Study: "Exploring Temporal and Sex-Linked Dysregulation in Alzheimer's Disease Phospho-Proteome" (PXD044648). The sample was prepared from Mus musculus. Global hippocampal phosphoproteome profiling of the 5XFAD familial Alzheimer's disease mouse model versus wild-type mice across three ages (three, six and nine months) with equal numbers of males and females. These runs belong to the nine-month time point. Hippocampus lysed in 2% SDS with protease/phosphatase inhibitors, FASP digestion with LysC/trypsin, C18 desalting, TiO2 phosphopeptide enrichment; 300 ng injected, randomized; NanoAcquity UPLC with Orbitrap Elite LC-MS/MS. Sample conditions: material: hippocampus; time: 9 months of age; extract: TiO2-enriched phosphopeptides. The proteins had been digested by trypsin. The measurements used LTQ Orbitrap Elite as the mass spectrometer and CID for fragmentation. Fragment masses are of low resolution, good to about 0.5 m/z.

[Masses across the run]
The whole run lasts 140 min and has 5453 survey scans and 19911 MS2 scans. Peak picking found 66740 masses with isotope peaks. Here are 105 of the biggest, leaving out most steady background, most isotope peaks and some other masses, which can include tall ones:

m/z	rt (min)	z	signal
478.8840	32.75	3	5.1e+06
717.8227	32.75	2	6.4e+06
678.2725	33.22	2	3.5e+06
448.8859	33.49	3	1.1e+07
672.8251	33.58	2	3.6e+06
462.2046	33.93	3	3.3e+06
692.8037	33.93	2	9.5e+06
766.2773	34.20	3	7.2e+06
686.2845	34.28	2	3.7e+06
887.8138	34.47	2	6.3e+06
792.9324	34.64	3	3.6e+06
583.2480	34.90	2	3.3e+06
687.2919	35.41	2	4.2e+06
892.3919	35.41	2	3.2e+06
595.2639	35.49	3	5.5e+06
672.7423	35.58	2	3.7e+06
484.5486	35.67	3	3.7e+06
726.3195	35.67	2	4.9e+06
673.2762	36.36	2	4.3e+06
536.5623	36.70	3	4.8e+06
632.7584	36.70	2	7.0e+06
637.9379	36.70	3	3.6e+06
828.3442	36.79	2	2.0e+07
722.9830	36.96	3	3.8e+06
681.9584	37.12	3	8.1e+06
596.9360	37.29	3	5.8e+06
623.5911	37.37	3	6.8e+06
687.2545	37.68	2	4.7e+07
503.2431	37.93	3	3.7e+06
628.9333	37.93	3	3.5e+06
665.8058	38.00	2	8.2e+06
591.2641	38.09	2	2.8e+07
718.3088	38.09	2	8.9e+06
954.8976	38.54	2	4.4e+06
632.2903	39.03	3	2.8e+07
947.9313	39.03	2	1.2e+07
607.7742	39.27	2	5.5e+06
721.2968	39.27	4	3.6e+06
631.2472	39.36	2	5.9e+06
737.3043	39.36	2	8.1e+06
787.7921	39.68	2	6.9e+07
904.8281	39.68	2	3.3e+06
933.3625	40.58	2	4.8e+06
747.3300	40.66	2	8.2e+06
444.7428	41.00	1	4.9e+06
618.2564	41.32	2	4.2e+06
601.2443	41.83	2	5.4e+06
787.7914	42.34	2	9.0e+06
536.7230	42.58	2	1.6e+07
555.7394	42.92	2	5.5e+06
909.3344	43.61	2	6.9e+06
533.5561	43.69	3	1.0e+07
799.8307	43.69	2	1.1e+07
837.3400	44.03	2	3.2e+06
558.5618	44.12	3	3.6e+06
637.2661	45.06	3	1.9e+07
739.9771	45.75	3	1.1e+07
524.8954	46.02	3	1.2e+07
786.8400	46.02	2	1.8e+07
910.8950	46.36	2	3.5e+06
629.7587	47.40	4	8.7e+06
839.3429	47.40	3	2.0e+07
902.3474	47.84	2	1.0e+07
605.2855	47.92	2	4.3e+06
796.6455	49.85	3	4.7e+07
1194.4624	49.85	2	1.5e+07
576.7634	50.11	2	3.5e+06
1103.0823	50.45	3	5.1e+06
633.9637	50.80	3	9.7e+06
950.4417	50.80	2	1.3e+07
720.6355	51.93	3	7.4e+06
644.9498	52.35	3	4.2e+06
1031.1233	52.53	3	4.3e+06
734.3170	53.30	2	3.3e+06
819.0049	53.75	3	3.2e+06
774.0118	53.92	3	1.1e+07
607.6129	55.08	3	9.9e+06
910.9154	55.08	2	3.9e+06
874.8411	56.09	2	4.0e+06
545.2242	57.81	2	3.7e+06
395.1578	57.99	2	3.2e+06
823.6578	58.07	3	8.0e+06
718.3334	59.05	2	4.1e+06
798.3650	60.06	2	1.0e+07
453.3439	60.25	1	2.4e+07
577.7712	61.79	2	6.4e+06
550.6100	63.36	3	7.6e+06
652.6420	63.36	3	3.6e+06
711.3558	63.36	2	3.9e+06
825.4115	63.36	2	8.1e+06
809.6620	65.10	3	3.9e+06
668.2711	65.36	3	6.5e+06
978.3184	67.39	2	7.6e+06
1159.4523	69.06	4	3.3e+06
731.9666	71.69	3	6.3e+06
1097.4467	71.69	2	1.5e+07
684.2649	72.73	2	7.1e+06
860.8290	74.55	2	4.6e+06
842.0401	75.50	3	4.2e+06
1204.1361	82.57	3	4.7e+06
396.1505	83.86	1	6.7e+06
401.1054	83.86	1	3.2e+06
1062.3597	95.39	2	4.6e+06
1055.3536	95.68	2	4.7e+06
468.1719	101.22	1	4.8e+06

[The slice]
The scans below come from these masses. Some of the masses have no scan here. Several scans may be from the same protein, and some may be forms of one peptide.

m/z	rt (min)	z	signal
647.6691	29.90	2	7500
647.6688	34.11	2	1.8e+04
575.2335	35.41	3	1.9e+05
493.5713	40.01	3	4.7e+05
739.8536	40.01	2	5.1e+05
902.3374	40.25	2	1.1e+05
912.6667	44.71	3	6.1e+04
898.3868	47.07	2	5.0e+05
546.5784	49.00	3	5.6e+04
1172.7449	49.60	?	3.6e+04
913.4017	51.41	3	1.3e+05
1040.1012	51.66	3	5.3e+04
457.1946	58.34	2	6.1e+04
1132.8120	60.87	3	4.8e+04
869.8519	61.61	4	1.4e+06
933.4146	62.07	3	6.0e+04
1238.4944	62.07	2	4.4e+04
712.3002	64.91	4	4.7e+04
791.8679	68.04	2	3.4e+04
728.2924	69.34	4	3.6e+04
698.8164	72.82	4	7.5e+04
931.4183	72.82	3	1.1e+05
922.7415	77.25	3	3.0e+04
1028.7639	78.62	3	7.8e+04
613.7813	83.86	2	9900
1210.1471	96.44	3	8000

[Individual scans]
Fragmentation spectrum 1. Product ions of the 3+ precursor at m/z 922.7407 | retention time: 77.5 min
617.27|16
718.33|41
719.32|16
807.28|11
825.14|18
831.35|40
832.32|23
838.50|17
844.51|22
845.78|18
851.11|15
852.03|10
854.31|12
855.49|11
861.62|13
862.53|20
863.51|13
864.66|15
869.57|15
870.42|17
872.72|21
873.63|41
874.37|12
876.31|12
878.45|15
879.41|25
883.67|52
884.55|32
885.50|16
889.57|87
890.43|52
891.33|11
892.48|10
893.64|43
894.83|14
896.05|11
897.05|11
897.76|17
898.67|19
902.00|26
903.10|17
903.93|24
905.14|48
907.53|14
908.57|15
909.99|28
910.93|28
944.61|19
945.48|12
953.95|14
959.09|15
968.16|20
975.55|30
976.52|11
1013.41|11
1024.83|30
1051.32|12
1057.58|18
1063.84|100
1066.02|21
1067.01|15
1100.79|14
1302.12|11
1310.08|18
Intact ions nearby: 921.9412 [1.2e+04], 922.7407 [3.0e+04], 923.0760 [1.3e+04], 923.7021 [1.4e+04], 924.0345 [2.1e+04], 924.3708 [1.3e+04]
Rank 1: SFPSRS[+79.9663]PSQGDEDS[+79.9663]ALILTQDNLK via the M+1 peak (prob. 0.30); S[+79.9663]FPSRSPSQGDEDS[+79.9663]ALILTQDNLK via the M+1 peak (prob. 0.10); SFPS[+79.9663]RSPSQGDEDS[+79.9663]ALILTQDNLK via the M+1 peak (prob. 0.10); S[+79.9663]FPSRS[+79.9663]PSQGDEDSALILTQDNLK via the M+1 peak (prob. 0.10)
Source protein: Phosphatidylinositol-3-phosphate phosphatase MTMR7 (Mtmr7, Q9Z2C9), if the peptide is right
Identified fragments for the first candidate:
- y5, 617.27
- y6, 718.33
- y6 13C, 719.32
- y7, 831.35
- y7 13C, 832.32
- b16-H3PO4^2+, 862.53
- precursor-H3PO4^3+, 889.57
- y23^3+, 893.64
- y8, 944.61
- y8 13C, 945.48
- b17^2+, 968.16
- b18-H3PO4^2+, 975.55
- b10-H3PO4, 1013.41
- b18^2+, 1024.83
- y9, 1057.58
- b23^2+, 1310.08

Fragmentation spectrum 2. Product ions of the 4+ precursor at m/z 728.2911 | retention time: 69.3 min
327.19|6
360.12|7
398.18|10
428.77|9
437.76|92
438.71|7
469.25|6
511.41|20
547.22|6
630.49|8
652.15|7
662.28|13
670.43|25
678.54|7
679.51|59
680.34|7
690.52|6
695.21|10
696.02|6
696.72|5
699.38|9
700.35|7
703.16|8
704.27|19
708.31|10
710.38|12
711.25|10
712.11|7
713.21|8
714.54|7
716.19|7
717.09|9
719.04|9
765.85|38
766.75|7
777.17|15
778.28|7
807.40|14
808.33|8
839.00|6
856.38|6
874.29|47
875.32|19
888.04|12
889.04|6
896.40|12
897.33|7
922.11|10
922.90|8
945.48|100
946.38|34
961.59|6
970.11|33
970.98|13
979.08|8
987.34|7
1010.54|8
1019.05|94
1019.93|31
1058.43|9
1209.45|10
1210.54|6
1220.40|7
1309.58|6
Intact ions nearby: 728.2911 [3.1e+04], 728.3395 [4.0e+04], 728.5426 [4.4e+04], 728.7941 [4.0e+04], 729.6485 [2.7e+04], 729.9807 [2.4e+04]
Rank 1: MGQAGS[+79.9663]TIS[+79.9663]NSHAQPFDFPDDSQNAK (prob. 0.35); MGQAGS[+79.9663]TISNS[+79.9663]HAQPFDFPDDSQNAK (prob. 0.30); MGQAGST[+79.9663]IS[+79.9663]NSHAQPFDFPDDSQNAK (prob. 0.10); MGQAGST[+79.9663]ISNS[+79.9663]HAQPFDFPDDSQNAK (prob. 0.05)
Source protein: Gap junction alpha-1 protein (Gja1, P23242), if the peptide is right
Identified fragments for the first candidate:
- a4, 360.12
- y8^2+, 437.76
- y9^2+, 511.41
- y5, 547.22
- y6, 662.28
- b7-H2O, 695.21
- b7, 713.21
- b14-H3PO4^2+, 717.09
- b14^2+, 765.85
- y7, 777.17
- y7 13C, 778.28
- b16-H3PO4^2+, 839.00
- y8-H2O, 856.38
- y8, 874.29
- y8 13C, 875.32
- b16^2+, 888.04
- b17-H3PO4^2+, 896.40
- b17^2+, 945.48
- b18-H3PO4^2+, 970.11
- b18^2+, 1019.05
- b19-H2O^2+, 1058.43

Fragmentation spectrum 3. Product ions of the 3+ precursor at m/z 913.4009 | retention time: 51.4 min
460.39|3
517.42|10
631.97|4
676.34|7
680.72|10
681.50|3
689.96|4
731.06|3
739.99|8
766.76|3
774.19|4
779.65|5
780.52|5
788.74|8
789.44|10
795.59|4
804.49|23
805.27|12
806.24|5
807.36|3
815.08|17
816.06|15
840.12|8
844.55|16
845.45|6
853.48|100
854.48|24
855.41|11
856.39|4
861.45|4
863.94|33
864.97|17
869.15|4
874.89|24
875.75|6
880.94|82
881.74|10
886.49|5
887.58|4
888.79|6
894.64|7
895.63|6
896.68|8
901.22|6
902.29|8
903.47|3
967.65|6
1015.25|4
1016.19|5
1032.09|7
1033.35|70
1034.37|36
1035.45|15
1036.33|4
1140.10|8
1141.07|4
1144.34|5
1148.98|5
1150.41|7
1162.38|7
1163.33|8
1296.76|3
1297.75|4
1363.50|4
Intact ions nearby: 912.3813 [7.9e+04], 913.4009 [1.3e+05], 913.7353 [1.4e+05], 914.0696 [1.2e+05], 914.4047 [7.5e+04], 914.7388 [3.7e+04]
Rank 1: SAALVEVHKS[+79.9663]EESEEPMETDQNAK (prob. 0.75); S[+79.9663]AALVEVHKSEESEEPMETDQNAK (prob. 0.10); SAALVEVHKSEES[+79.9663]EEPMETDQNAK (prob. 0.05)
Source protein: Heat shock 70 kDa protein 4 (Hspa4, Q61316)
Identified fragments for the first candidate:
- y4, 460.39
- y9^2+, 517.42
- b12-H3PO4^2+, 631.97
- y6, 676.34
- b12^2+ or y12-H2O^2+, 680.72
- y12^2+, 689.96
- b14-H3PO4^2+, 739.99
- b14^2+, 788.74
- b15-H3PO4^2+, 804.49
- b15-H2O^2+, 844.55
- precursor-H3PO4^3+, 880.94
- y15^2+ or b16^2+, 902.29
- b17^2+, 967.65
- b18^2+, 1032.09
- y9, 1033.35
- y9 13C, 1034.37
- b20^2+ or y19-H2O^2+, 1140.10
- y19^2+, 1148.98
- y10, 1162.38
- b23^2+, 1296.76

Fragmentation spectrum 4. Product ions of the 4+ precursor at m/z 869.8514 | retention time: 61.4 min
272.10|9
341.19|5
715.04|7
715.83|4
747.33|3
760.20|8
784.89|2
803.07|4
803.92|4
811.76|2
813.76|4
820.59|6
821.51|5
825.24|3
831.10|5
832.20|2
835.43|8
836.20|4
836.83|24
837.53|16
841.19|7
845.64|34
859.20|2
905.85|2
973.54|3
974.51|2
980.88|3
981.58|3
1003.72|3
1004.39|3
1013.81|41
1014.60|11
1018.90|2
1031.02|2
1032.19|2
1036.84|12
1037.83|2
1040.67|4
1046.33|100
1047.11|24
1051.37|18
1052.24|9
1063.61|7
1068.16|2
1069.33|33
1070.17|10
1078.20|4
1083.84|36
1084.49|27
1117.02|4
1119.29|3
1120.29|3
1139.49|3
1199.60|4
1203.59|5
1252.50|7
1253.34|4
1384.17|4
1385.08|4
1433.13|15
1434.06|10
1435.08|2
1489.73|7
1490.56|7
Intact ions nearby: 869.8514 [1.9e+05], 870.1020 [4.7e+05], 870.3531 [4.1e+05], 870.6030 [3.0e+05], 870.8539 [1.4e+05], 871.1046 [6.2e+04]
Rank 1: VQIPVSHPDPEPVS[+79.9663]DNEDDS[+79.9663]YDEEVHDPR (prob. 0.55); VQIPVSHPDPEPVS[+79.9663]DNEDDSY[+79.9663]DEEVHDPR (prob. 0.20); VQIPVSHPDPEPVSDNEDDS[+79.9663]Y[+79.9663]DEEVHDPR (prob. 0.10)
Source protein: Tight junction protein 1 (Tjp1, P39447)
Identified fragments for the first candidate:
- y2, 272.10
- b3, 341.19
- precursor-H3PO4^4+, 845.64
- b9, 973.54
- b9 13C, 974.51
- y25^3+, 1013.81
- b27-H3PO4^3+, 1036.84
- y26^3+, 1046.33
- y27-H3PO4^3+, 1051.37
- b27^3+, 1069.33
- y27^3+, 1083.84
- y18^2+, 1139.49
- b11, 1199.60
- y20-H3PO4^2+, 1203.59
- y20^2+, 1252.50

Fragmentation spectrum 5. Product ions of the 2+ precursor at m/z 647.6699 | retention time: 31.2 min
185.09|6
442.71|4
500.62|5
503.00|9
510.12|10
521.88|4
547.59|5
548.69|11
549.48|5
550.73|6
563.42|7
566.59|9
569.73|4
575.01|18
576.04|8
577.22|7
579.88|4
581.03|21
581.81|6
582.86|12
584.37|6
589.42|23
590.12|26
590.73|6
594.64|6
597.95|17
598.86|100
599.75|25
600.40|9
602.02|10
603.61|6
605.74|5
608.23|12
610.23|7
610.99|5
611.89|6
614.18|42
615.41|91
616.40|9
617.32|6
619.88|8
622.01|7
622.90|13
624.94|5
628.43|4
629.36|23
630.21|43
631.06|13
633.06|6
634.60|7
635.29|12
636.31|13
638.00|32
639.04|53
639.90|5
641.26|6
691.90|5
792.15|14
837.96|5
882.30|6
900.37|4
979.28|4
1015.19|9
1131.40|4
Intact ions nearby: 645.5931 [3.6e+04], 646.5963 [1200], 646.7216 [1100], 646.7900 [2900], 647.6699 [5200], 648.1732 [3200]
Rank 1: EEDES[+79.9663]DDDNM[+15.9949] (prob. 0.95)
Source protein: Proteasome subunit alpha type-3 (Psma3, O70435)
Identified fragments:
- b4, 503.00
- y4, 510.12
- precursor-H3PO4^2+, 598.86
- y5-NH3, 608.23
- precursor-H2O^2+, 639.04
- y6, 792.15
- b7-H2O, 882.30
- b7, 900.37
- b8, 1015.19

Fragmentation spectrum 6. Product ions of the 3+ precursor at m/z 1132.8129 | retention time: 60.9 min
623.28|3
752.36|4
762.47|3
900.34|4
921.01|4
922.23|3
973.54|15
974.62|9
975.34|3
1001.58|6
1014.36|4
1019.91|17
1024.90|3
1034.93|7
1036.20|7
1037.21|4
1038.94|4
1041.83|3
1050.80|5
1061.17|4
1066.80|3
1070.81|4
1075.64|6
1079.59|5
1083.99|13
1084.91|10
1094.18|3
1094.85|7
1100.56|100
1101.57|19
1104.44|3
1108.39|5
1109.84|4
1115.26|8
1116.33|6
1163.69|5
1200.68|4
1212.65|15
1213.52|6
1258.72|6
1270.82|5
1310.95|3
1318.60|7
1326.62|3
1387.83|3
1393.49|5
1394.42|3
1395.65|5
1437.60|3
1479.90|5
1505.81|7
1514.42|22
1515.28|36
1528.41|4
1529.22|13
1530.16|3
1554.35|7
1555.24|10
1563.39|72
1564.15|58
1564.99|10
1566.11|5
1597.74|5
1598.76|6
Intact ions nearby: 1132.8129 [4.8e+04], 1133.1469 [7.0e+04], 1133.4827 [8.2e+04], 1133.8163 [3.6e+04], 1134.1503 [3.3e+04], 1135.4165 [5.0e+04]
Rank 1: VQIPVSHPDPEPVSDNEDDSY[+79.9663]DEEVHDPR (prob. 0.60); VQIPVSHPDPEPVSDNEDDS[+79.9663]YDEEVHDPR (prob. 0.35)
Source protein: Tight junction protein 1 (Tjp1, P39447)
Identified fragments for the first candidate:
- y5, 623.28
- y6, 752.36
- y14^2+, 900.34
- b17^2+, 921.01
- b9, 973.54
- b9 13C, 974.62
- y16^2+, 1001.58
- b19^2+, 1036.20
- b20^2+, 1079.59
- y20^2+, 1212.65
- b22^2+, 1258.72
- y22^2+, 1318.60
- y10, 1326.62
- b13, 1395.65
- b26^2+, 1505.81
- b27^2+, 1563.39
- b15, 1597.74
- b15 13C, 1598.76

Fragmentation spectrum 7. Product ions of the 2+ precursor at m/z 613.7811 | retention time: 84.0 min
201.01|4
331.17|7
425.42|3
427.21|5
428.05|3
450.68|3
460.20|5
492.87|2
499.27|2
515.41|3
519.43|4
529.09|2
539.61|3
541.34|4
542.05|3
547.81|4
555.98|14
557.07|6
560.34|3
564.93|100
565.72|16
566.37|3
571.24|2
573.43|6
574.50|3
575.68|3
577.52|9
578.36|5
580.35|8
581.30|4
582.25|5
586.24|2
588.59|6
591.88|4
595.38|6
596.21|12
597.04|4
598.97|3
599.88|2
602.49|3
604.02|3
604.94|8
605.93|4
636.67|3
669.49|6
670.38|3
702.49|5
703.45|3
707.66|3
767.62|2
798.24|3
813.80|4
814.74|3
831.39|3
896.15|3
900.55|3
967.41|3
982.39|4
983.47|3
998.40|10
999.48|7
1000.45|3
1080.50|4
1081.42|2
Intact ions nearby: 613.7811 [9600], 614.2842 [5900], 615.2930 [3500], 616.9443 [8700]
Rank 1: DLS[+79.9663]EELEALK (prob. 0.99)
Source protein: Myosin-10 (Myh10, Q61879)
Identified fragments:
- a2, 201.01
- y3, 331.17
- b4-H3PO4, 427.21
- y4, 460.20
- precursor-H3PO4^2+, 564.93
- precursor-H2O^2+, 604.94
- b7-H3PO4, 798.24
- y7, 831.39
- y8-H3PO4, 900.55
- b8, 967.41
- b9-H3PO4, 982.39
- b9-H3PO4 13C, 983.47
- y8, 998.40
- y8 13C, 999.48
- b9, 1080.50
- b9 13C, 1081.42

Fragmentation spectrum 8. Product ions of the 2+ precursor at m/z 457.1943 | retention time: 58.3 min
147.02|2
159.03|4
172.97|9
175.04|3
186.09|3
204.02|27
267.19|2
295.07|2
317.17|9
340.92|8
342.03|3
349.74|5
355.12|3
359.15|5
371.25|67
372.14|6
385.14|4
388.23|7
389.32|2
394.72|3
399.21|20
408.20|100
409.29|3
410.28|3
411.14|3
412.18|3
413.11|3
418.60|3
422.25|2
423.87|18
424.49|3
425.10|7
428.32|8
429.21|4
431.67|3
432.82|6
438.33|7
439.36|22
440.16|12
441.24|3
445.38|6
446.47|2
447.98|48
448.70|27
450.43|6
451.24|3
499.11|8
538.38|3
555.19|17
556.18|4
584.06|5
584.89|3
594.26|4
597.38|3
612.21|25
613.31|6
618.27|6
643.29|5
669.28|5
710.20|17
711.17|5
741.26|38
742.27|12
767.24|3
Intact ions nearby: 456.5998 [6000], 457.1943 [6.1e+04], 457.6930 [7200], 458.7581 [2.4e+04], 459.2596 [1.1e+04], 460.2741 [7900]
Rank 1: GDWS[+79.9663]ALGK (prob. 0.99)
Source protein: Gap junction alpha-1 protein (Gja1, P23242)
Identified fragments:
- y1, 147.02
- Imm-W, 159.03
- b2, 172.97
- y2-H2O, 186.09
- y2, 204.02
- y3, 317.17
- b3, 359.15
- y6^2+, 371.25
- y4, 388.23
- y4 13C, 389.32
- precursor-H3PO4^2+, 408.20
- precursor-H2O^2+, 447.98
- b5-H3PO4, 499.11
- y5, 555.19
- y5 13C, 556.18
- b6-H3PO4, 612.21
- b6-H3PO4 13C, 613.31
- y6-H3PO4, 643.29
- b7-H3PO4, 669.28
- b6, 710.20
- b6 13C, 711.17
- y6, 741.26
- y6 13C, 742.27
- b7, 767.24

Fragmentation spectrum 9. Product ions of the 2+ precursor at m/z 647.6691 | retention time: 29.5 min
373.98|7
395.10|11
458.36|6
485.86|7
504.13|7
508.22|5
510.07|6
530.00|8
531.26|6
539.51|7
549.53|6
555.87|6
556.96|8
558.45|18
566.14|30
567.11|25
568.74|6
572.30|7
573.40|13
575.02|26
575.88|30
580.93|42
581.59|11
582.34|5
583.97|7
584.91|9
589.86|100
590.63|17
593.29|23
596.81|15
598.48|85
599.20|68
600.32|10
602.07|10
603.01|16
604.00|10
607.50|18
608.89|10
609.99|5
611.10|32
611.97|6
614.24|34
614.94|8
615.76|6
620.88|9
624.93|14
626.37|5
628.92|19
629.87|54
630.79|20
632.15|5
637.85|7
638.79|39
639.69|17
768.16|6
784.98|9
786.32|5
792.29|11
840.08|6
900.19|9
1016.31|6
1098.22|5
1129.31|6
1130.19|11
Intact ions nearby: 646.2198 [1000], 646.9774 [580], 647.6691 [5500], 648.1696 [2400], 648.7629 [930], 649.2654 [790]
The same precursor as scan 5, but 2 min earlier. The peaks in common include that scan's b7, y4 and y6.
Rank 1: EEDES[+79.9663]DDDNM[+15.9949] (prob. 0.99)
Source protein: Proteasome subunit alpha type-3 (Psma3, O70435)
Identified fragments:
- b3, 373.98
- y3, 395.10
- y4, 510.07
- b5-H3PO4, 572.30
- precursor-H3PO4^2+, 598.48
- y5, 624.93
- precursor-H2O^2+, 638.79
- y6, 792.29
- b7, 900.19
- b9, 1129.31

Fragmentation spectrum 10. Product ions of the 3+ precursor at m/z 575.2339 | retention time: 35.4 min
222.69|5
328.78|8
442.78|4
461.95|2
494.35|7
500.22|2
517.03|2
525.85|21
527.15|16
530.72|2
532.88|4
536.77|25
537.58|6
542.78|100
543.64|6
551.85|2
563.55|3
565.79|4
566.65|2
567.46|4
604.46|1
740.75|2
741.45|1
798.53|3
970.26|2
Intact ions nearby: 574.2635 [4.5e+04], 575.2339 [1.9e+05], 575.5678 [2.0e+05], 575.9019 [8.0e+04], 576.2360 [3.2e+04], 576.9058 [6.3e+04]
Rank 1: AGDGSEHC[+57.0215]SS[+79.9663]PDLRR (prob. 0.75); AGDGSEHC[+57.0215]S[+79.9663]SPDLRR (prob. 0.15)
Source protein: Janus kinase and microtubule interacting protein 2 (Jakmip2, D3YXK0)
Identified fragments for the first candidate:
- y3^2+, 222.69
- y5^2+, 328.78
- y12^3+, 494.35
- b6, 517.03
- b10-H2O^2+, 525.85
- y13^3+, 532.88
- precursor-H3PO4^3+, 542.78
- y14^3+, 551.85
- y13^2+, 798.53
- b10-H3PO4, 970.26

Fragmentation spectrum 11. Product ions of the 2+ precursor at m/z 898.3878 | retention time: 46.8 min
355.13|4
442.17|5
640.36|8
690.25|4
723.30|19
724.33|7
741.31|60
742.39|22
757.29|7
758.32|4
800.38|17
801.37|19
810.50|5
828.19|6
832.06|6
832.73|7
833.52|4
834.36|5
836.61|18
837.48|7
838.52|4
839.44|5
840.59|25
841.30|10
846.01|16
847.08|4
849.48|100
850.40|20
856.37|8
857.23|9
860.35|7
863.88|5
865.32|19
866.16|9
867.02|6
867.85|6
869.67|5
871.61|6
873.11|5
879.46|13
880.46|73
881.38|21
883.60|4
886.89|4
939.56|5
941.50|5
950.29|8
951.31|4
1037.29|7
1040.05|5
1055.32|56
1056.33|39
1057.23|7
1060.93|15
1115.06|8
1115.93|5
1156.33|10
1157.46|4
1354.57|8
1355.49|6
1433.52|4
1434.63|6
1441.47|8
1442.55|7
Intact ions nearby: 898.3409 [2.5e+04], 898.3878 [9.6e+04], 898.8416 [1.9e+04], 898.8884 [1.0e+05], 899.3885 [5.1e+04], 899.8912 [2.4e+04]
Rank 1: PASVSPTTPTS[+79.9663]PTEGEAS (prob. 0.95)
Source protein: Cytoplasmic dynein 1 light intermediate chain 1 (Dync1li1, Q8R1Q8)
Identified fragments:
- b4, 355.13
- b5, 442.17
- b7, 640.36
- y7, 690.25
- b8-H2O, 723.30
- b8, 741.31
- b8 13C, 742.39
- precursor-H3PO4^2+, 849.48
- y8, 857.23
- y9-H3PO4, 860.35
- b10, 939.56
- y10-H2O, 1037.29
- y10, 1055.32
- y10 13C, 1056.33
- y11, 1156.33
- y11 13C, 1157.46
- y13, 1354.57
- y13 13C, 1355.49
- b14, 1433.52
- y14, 1441.47

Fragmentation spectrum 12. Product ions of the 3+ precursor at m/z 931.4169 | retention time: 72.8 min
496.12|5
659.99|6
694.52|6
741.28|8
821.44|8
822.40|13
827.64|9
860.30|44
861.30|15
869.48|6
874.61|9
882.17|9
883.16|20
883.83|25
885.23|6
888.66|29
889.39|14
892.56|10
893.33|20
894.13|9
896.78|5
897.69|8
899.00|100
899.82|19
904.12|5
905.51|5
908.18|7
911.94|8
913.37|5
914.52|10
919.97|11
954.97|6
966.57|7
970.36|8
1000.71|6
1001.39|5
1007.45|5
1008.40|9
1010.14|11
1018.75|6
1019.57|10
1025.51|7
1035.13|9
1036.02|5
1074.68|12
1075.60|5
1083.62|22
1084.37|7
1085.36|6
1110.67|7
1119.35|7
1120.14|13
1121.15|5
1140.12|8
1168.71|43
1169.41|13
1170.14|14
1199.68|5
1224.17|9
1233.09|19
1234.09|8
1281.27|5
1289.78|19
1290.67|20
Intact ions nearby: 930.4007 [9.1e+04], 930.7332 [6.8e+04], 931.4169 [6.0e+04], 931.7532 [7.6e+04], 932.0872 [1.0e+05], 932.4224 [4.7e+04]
Rank 1: LTLEGLEEDEDDDDDKVS[+79.9663]PTVLHK (prob. 0.90); LTLEGLEEDEDDDDDKVSPT[+79.9663]VLHK (prob. 0.05)
Source protein: Glycerophosphocholine phosphodiesterase GPCPD1 (Gpcpd1, Q8C0L9)
Identified fragments for the first candidate:
- y11^2+, 659.99
- y6, 694.52
- y21^3+, 822.40
- y22^3+, 860.30
- precursor-H3PO4^3+, 899.00
- y16-H3PO4^2+, 905.51
- b17^2+, 966.57
- y17-H2O^2+, 1010.14
- y18-H2O^2+, 1074.68
- y18^2+, 1083.62
- y19^2+ or b20-H2O^2+, 1140.12
- y20^2+, 1168.71
- y21-H2O^2+, 1224.17
- y21^2+, 1233.09
- y22^2+, 1289.78

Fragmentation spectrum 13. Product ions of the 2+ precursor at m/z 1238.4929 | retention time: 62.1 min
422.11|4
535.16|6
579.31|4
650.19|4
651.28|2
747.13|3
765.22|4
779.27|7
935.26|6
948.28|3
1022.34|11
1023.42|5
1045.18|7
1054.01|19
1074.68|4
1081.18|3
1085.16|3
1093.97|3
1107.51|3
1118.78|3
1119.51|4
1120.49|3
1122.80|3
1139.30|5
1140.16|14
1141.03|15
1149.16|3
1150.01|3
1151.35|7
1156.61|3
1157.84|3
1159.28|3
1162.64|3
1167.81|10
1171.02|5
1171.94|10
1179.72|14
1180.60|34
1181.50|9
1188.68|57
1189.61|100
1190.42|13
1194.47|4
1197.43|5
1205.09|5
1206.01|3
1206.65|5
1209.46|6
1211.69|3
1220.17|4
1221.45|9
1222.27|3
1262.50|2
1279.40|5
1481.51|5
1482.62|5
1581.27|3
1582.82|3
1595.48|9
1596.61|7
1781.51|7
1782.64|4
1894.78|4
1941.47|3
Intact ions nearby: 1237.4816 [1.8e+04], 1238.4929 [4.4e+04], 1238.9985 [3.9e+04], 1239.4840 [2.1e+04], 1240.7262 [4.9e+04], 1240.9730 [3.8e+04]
Rank 1: S[+79.9663]SDPDLSVNSDQESGVEDLSC[+57.0215]R (prob. 0.80); SS[+79.9663]DPDLSVNSDQESGVEDLSC[+57.0215]R (prob. 0.20)
Source protein: Phosphatidylinositol-3-phosphate phosphatase MTMR7 (Mtmr7, Q9Z2C9)
Identified fragments for the first candidate:
- y3, 422.11
- y4, 535.16
- y5, 650.19
- y6, 779.27
- y8, 935.26
- y9, 1022.34
- y9 13C, 1023.42
- y19^2+, 1054.01
- y10, 1151.35
- precursor-H3PO4^2+, 1189.61
- b11, 1197.43
- y11-NH3, 1262.50
- y11, 1279.40
- y13, 1481.51
- y13 13C, 1482.62
- y14, 1595.48
- y14 13C, 1596.61
- y16, 1781.51
- y16 13C, 1782.64
- y17, 1894.78
- b18, 1941.47

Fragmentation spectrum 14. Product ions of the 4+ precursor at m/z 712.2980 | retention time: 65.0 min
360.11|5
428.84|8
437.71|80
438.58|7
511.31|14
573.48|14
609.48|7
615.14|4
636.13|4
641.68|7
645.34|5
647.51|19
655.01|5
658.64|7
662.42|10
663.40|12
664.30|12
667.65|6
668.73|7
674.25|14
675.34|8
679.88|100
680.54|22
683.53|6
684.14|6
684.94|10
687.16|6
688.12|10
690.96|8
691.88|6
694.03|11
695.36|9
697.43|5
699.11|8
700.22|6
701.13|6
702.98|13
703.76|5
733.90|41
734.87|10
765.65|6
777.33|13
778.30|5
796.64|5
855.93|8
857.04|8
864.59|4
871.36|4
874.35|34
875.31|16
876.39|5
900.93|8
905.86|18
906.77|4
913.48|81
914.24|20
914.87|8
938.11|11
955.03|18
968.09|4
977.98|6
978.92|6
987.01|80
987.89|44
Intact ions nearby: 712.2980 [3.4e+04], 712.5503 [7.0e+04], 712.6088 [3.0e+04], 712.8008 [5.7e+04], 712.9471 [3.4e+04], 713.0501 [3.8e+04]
Rank 1: M[+15.9949]GQAGS[+79.9663]TISNSHAQPFDFPDDSQNAK (prob. 0.35); M[+15.9949]GQAGST[+79.9663]ISNSHAQPFDFPDDSQNAK (prob. 0.20); M[+15.9949]GQAGSTIS[+79.9663]NSHAQPFDFPDDSQNAK (prob. 0.15); M[+15.9949]GQAGSTISNS[+79.9663]HAQPFDFPDDSQNAK (prob. 0.15)
Source protein: Gap junction alpha-1 protein (Gja1, P23242)
Identified fragments for the first candidate:
- y8^2+, 437.71
- y9^2+, 511.31
- y6, 662.42
- b14-H3PO4^2+, 684.94
- precursor-H3PO4^4+, 688.12
- b14^2+, 733.90
- y7, 777.33
- y7 13C, 778.30
- b16^2+, 855.93
- b17-H3PO4^2+, 864.59
- y8, 874.35
- y8 13C, 875.31
- b17^2+, 913.48
- b18-H3PO4^2+, 938.11
- b18^2+, 987.01

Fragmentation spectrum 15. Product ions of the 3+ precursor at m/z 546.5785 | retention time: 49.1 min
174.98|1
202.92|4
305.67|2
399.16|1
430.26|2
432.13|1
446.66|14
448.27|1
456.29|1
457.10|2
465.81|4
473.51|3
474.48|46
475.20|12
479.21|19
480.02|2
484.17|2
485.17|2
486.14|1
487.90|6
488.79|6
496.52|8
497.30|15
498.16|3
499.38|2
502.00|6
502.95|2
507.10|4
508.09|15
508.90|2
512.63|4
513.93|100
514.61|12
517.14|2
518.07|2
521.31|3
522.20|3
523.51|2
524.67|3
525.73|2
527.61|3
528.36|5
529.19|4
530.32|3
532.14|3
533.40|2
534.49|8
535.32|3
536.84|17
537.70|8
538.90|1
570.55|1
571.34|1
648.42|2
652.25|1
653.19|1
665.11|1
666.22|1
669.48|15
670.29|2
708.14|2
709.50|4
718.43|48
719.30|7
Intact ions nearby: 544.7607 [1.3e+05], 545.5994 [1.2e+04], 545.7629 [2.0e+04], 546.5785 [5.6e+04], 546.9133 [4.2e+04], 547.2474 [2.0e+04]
Rank 1: SDPYHATTGPLS[+79.9663]PSK (prob. 0.75); SDPYHATTGPLSPS[+79.9663]K (prob. 0.15)
Source protein: Gap junction alpha-1 protein (Gja1, P23242)
Identified fragments for the first candidate:
- b2, 202.92
- y6-H3PO4^2+, 305.67
- b9^2+, 465.81
- y9-H2O^2+, 475.20
- y13^3+, 479.21
- precursor-H3PO4^3+, 513.93
- y13-H3PO4^2+, 669.48
- y13^2+, 718.43

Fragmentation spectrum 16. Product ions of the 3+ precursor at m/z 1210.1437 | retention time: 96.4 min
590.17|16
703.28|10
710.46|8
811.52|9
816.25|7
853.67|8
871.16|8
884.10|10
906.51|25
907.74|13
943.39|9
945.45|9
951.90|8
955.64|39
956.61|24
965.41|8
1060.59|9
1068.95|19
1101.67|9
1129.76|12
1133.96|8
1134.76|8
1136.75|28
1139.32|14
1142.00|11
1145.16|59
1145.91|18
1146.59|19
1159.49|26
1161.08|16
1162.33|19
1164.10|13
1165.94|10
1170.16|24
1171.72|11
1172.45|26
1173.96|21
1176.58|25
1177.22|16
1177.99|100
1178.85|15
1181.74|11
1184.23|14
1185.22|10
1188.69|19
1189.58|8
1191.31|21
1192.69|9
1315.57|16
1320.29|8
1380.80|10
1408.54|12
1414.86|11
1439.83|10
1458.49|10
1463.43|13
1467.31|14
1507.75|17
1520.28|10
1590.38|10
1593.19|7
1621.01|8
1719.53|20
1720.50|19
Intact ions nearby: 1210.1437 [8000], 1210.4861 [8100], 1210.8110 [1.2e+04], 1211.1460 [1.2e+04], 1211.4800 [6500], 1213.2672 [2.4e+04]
Rank 1: LDDAHS[+79.9663]LGS[+79.9663]GAGEGYEPIS[+79.9663]DDELDEILAGDAEK (prob. 0.65)
Source protein: Zinc finger CCCH domain-containing protein 13 (Zc3h13, E9Q784), if the peptide is right
Identified fragments:
- y6, 590.17
- y7, 703.28
- b16-H3PO4^2+, 811.52
- y8, 816.25
- b8-H2O, 871.16
- y9, 945.45
- y17^2+, 955.64
- b18^2+, 965.41
- y10, 1060.59
- y19^2+, 1101.67
- b21^2+, 1164.10
- b11, 1184.23
- b11 13C, 1185.22
- b26^2+, 1463.43
- b27^2+, 1520.28
- b15, 1590.38
- b16, 1719.53
- b16 13C, 1720.50

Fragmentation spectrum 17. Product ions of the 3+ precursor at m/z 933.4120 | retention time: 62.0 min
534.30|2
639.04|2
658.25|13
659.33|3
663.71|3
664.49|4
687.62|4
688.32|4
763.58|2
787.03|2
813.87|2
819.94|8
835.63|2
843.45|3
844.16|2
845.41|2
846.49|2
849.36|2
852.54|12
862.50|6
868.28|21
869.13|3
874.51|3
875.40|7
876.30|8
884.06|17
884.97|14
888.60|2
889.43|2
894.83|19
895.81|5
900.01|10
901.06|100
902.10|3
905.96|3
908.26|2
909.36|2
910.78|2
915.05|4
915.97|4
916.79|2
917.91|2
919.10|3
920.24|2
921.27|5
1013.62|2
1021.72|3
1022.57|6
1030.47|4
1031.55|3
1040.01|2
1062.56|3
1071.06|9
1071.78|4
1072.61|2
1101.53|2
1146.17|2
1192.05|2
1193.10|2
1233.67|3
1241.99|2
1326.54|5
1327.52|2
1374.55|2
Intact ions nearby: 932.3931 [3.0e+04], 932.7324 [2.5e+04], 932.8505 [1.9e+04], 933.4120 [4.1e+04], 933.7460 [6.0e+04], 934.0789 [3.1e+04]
Rank 1: TAAPS[+79.9663]PDRRDSAS[+79.9663]PGAASGLDPLDSAR (prob. 0.60); T[+79.9663]AAPSPDRRDSAS[+79.9663]PGAASGLDPLDSAR (prob. 0.15); TAAPS[+79.9663]PDRRDS[+79.9663]ASPGAASGLDPLDSAR (prob. 0.10); TAAPSPDRRDS[+79.9663]AS[+79.9663]PGAASGLDPLDSAR (prob. 0.05)
Source protein: Potassium/sodium hyperpolarization-activated cyclic nucleotide-gated channel 2 (Hcn2, O88703)
Identified fragments for the first candidate:
- y6, 658.25
- y6 13C, 659.33
- y24-H3PO4^3+ or y23^3+, 819.94
- b16^2+, 849.36
- y24^3+, 852.54
- y8-H2O, 868.28
- y8-H2O 13C, 869.13
- y18^2+, 884.06
- y26^3+, 900.01
- precursor-H3PO4^3+, 901.06
- y10, 1030.47
- y10 13C, 1031.55
- y20^2+, 1040.01
- b21^2+, 1071.06
- y11, 1101.53
- b24^2+, 1233.67
- y14, 1326.54
- y14 13C, 1327.52
- b13-H3PO4, 1374.55

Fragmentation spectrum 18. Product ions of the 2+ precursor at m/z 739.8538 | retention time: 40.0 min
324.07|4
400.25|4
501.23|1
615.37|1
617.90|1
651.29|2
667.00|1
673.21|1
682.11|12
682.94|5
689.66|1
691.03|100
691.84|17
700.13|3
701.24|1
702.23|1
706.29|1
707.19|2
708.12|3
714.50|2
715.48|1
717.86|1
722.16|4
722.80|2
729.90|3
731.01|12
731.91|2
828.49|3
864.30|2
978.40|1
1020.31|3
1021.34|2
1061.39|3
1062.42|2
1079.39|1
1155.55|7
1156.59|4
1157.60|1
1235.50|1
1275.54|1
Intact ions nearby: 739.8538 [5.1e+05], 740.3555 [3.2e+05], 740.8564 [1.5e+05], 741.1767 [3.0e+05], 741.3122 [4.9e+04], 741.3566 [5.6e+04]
Rank 1: RS[+79.9663]PTENVNTPVGK (prob. 0.98)
Source protein: MAP kinase-activating death domain protein (Madd, Q80U28)
Identified fragments:
- b2, 324.07
- y4, 400.25
- precursor-H3PO4^2+, 691.03
- precursor-H2O^2+, 731.01
- y8, 828.49
- b7, 864.30
- b8, 978.40
- b9-H2O, 1061.39
- b9, 1079.39
- y11, 1155.55
- y11 13C, 1156.59
- b11, 1275.54

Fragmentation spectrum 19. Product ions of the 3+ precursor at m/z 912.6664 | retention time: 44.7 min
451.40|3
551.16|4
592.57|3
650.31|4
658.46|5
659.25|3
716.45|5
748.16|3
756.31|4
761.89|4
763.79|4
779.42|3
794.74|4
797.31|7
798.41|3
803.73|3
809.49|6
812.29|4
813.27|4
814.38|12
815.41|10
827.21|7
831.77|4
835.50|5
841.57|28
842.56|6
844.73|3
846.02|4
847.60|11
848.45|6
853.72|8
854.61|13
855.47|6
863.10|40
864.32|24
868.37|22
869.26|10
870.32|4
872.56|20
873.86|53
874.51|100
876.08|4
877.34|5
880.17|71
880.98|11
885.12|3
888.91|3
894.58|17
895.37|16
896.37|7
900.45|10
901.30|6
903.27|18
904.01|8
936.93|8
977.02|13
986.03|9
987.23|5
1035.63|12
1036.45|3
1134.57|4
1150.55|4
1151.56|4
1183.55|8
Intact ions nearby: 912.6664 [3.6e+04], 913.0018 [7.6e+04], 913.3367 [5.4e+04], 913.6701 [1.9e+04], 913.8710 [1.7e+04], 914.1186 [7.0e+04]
Rank 1: EQLS[+79.9663]EVEGS[+79.9663]GEDDQGDDHSESAQK (prob. 0.75); EQLS[+79.9663]EVEGSGEDDQGDDHSES[+79.9663]AQK (prob. 0.05); EQLS[+79.9663]EVEGSGEDDQGDDHS[+79.9663]ESAQK (prob. 0.05)
Source protein: Ubiquitin carboxyl-terminal hydrolase 4 (Usp4, P35123)
Identified fragments for the first candidate:
- y13^2+, 716.45
- b7-H3PO4, 797.31
- b7-H3PO4 13C, 798.41
- y15^2+, 809.49
- y17-H3PO4^2+, 872.56
- b7-H2O, 877.34
- precursor-H3PO4^3+, 880.17
- y18-H3PO4^2+, 936.93
- y18-H2O^2+, 977.02
- y18^2+, 986.03
- y19^2+ or b18-H2O^2+, 1035.63
- y21-H3PO4^2+, 1134.57
- y21^2+ or y11-H2O, 1183.55

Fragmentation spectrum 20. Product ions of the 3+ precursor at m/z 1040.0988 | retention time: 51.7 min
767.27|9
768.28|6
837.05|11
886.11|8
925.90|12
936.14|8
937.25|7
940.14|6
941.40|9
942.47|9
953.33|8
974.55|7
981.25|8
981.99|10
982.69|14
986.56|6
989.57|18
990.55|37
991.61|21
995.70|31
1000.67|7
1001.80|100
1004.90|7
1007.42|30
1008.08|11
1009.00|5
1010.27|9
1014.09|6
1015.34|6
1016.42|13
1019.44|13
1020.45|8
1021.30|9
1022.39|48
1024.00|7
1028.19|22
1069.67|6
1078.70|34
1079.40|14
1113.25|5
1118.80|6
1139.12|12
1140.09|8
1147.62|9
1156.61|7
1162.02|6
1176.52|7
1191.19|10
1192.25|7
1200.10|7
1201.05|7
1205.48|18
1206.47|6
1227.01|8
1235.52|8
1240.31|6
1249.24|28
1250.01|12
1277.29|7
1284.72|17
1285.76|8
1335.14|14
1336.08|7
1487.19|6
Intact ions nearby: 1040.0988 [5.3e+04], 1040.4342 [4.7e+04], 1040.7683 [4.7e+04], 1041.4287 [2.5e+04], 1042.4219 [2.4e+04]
Rank 1: SSSSTTASSS[+79.9663]PSTVVHSAHSEAADSTEMGDK (prob. 0.90)
Source protein: MAP kinase-activating death domain protein (Madd, Q80U28)
Identified fragments:
- y7, 767.27
- y16^2+, 837.05
- y18^2+, 936.14
- b19^2+, 940.14
- y19^2+, 986.56
- precursor-H3PO4^3+, 1007.42
- y21^2+, 1078.70
- y22-H3PO4^2+, 1113.25
- y23-H3PO4^2+, 1156.61
- y22^2+, 1162.02
- b24^2+, 1176.52
- y24-H3PO4^2+, 1200.10
- y23^2+, 1205.48
- y25-H3PO4^2+, 1235.52
- y24^2+, 1249.24
- y25^2+, 1284.72
- y26^2+ or b27^2+, 1335.14

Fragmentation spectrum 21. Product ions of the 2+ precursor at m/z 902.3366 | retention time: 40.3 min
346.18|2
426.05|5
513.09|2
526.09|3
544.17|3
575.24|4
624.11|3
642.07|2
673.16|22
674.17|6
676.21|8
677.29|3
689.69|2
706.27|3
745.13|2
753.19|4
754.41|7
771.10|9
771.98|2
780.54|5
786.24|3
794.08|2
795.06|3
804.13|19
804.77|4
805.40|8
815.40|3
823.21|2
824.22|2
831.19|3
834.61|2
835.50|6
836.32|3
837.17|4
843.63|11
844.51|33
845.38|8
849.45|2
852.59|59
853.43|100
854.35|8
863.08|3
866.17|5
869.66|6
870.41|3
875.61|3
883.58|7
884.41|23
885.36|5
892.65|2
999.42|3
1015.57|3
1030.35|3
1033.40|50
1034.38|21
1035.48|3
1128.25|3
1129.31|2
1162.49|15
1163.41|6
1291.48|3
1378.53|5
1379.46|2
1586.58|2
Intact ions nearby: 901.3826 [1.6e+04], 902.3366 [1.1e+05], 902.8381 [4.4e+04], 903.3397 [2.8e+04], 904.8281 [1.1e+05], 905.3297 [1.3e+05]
Rank 1: S[+79.9663]EESEEPMETDQNAK (prob. 0.95)
Source protein: Heat shock 70 kDa protein 4 (Hspa4, Q61316)
Identified fragments:
- b3, 426.05
- b4, 513.09
- b5-H3PO4, 544.17
- y5, 575.24
- b5-H2O, 624.11
- b5, 642.07
- b6-H3PO4, 673.16
- b6-H3PO4 13C, 674.17
- y6, 676.21
- y6 13C, 677.29
- b6-H2O, 753.19
- y13^2+, 754.41
- b6, 771.10
- b6 13C, 771.98
- y7, 805.40
- precursor-H3PO4^2+, 853.43
- b9-H3PO4, 1030.35
- y9, 1033.40
- y9 13C, 1034.38
- b9, 1128.25
- b9 13C, 1129.31
- y10, 1162.49
- y10 13C, 1163.41
- y11, 1291.48
- y12, 1378.53
- y12 13C, 1379.46
- b13, 1586.58

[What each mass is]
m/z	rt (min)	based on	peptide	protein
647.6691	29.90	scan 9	EEDES[+79.9663]DDDNM[+15.9949]	Psma3
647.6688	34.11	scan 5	EEDES[+79.9663]DDDNM[+15.9949]	Psma3
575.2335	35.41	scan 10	AGDGSEHC[+57.0215]SS[+79.9663]PDLRR (site uncertain)	Jakmip2
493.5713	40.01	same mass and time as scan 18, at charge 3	RS[+79.9663]PTENVNTPVGK	Madd
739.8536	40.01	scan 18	RS[+79.9663]PTENVNTPVGK	Madd
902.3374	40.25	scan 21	S[+79.9663]EESEEPMETDQNAK	Hspa4
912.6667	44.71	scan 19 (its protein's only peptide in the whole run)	EQLS[+79.9663]EVEGS[+79.9663]GEDDQGDDHSESAQK (site uncertain)	Usp4 (rests on one peptide)
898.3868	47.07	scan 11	PASVSPTTPTS[+79.9663]PTEGEAS	Dync1li1
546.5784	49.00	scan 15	SDPYHATTGPLS[+79.9663]PSK (site uncertain)	Gja1
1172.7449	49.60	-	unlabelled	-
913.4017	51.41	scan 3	SAALVEVHKS[+79.9663]EESEEPMETDQNAK (site uncertain)	Hspa4
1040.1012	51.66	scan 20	SSSSTTASSS[+79.9663]PSTVVHSAHSEAADSTEMGDK	Madd
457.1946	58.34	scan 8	GDWS[+79.9663]ALGK	Gja1
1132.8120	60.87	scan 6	VQIPVSHPDPEPVSDNEDDSY[+79.9663]DEEVHDPR (site uncertain)	Tjp1
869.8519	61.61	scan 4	VQIPVSHPDPEPVS[+79.9663]DNEDDS[+79.9663]YDEEVHDPR (site uncertain)	Tjp1
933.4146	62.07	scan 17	TAAPS[+79.9663]PDRRDSAS[+79.9663]PGAASGLDPLDSAR (site uncertain)	Hcn2
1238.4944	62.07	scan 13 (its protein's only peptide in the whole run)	S[+79.9663]SDPDLSVNSDQESGVEDLSC[+57.0215]R (site uncertain)	Mtmr7 (rests on one peptide)
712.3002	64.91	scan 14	M[+15.9949]GQAGS[+79.9663]TISNSHAQPFDFPDDSQNAK (site uncertain)	Gja1
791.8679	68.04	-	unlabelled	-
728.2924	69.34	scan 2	MGQAGS[+79.9663]TIS[+79.9663]NSHAQPFDFPDDSQNAK (only a guess)	Gja1, if the peptide is right
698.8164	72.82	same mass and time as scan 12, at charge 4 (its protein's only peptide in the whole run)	LTLEGLEEDEDDDDDKVS[+79.9663]PTVLHK (site uncertain)	Gpcpd1 (rests on one peptide)
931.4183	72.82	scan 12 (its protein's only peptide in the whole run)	LTLEGLEEDEDDDDDKVS[+79.9663]PTVLHK (site uncertain)	Gpcpd1 (rests on one peptide)
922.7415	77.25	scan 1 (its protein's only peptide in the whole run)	SFPSRS[+79.9663]PSQGDEDS[+79.9663]ALILTQDNLK via the M+1 peak (only a guess)	Mtmr7, if the peptide is right (rests on one peptide)
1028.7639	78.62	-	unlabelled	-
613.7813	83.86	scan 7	DLS[+79.9663]EELEALK	Myh10
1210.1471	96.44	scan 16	LDDAHS[+79.9663]LGS[+79.9663]GAGEGYEPIS[+79.9663]DDELDEILAGDAEK (uncertain)	Zc3h13, if the peptide is right

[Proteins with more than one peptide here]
- Scans 3 and 21: 2 peptides of Heat shock 70 kDa protein 4 (Hspa4, Q61316). These scans cover residues 494-517 of its 841 residues.
- Scans 8, 14 and 15: 3 peptides of Gap junction alpha-1 protein (Gja1, P23242). These scans cover residues 2-9, 244-258 and 320-345 of its 382 residues. Scan 2 may belong here too.
- Scans 18 and 20: 2 peptides of MAP kinase-activating death domain protein (Madd, Q80U28). These scans cover residues 699-729 and 1057-1069 of its 1577 residues.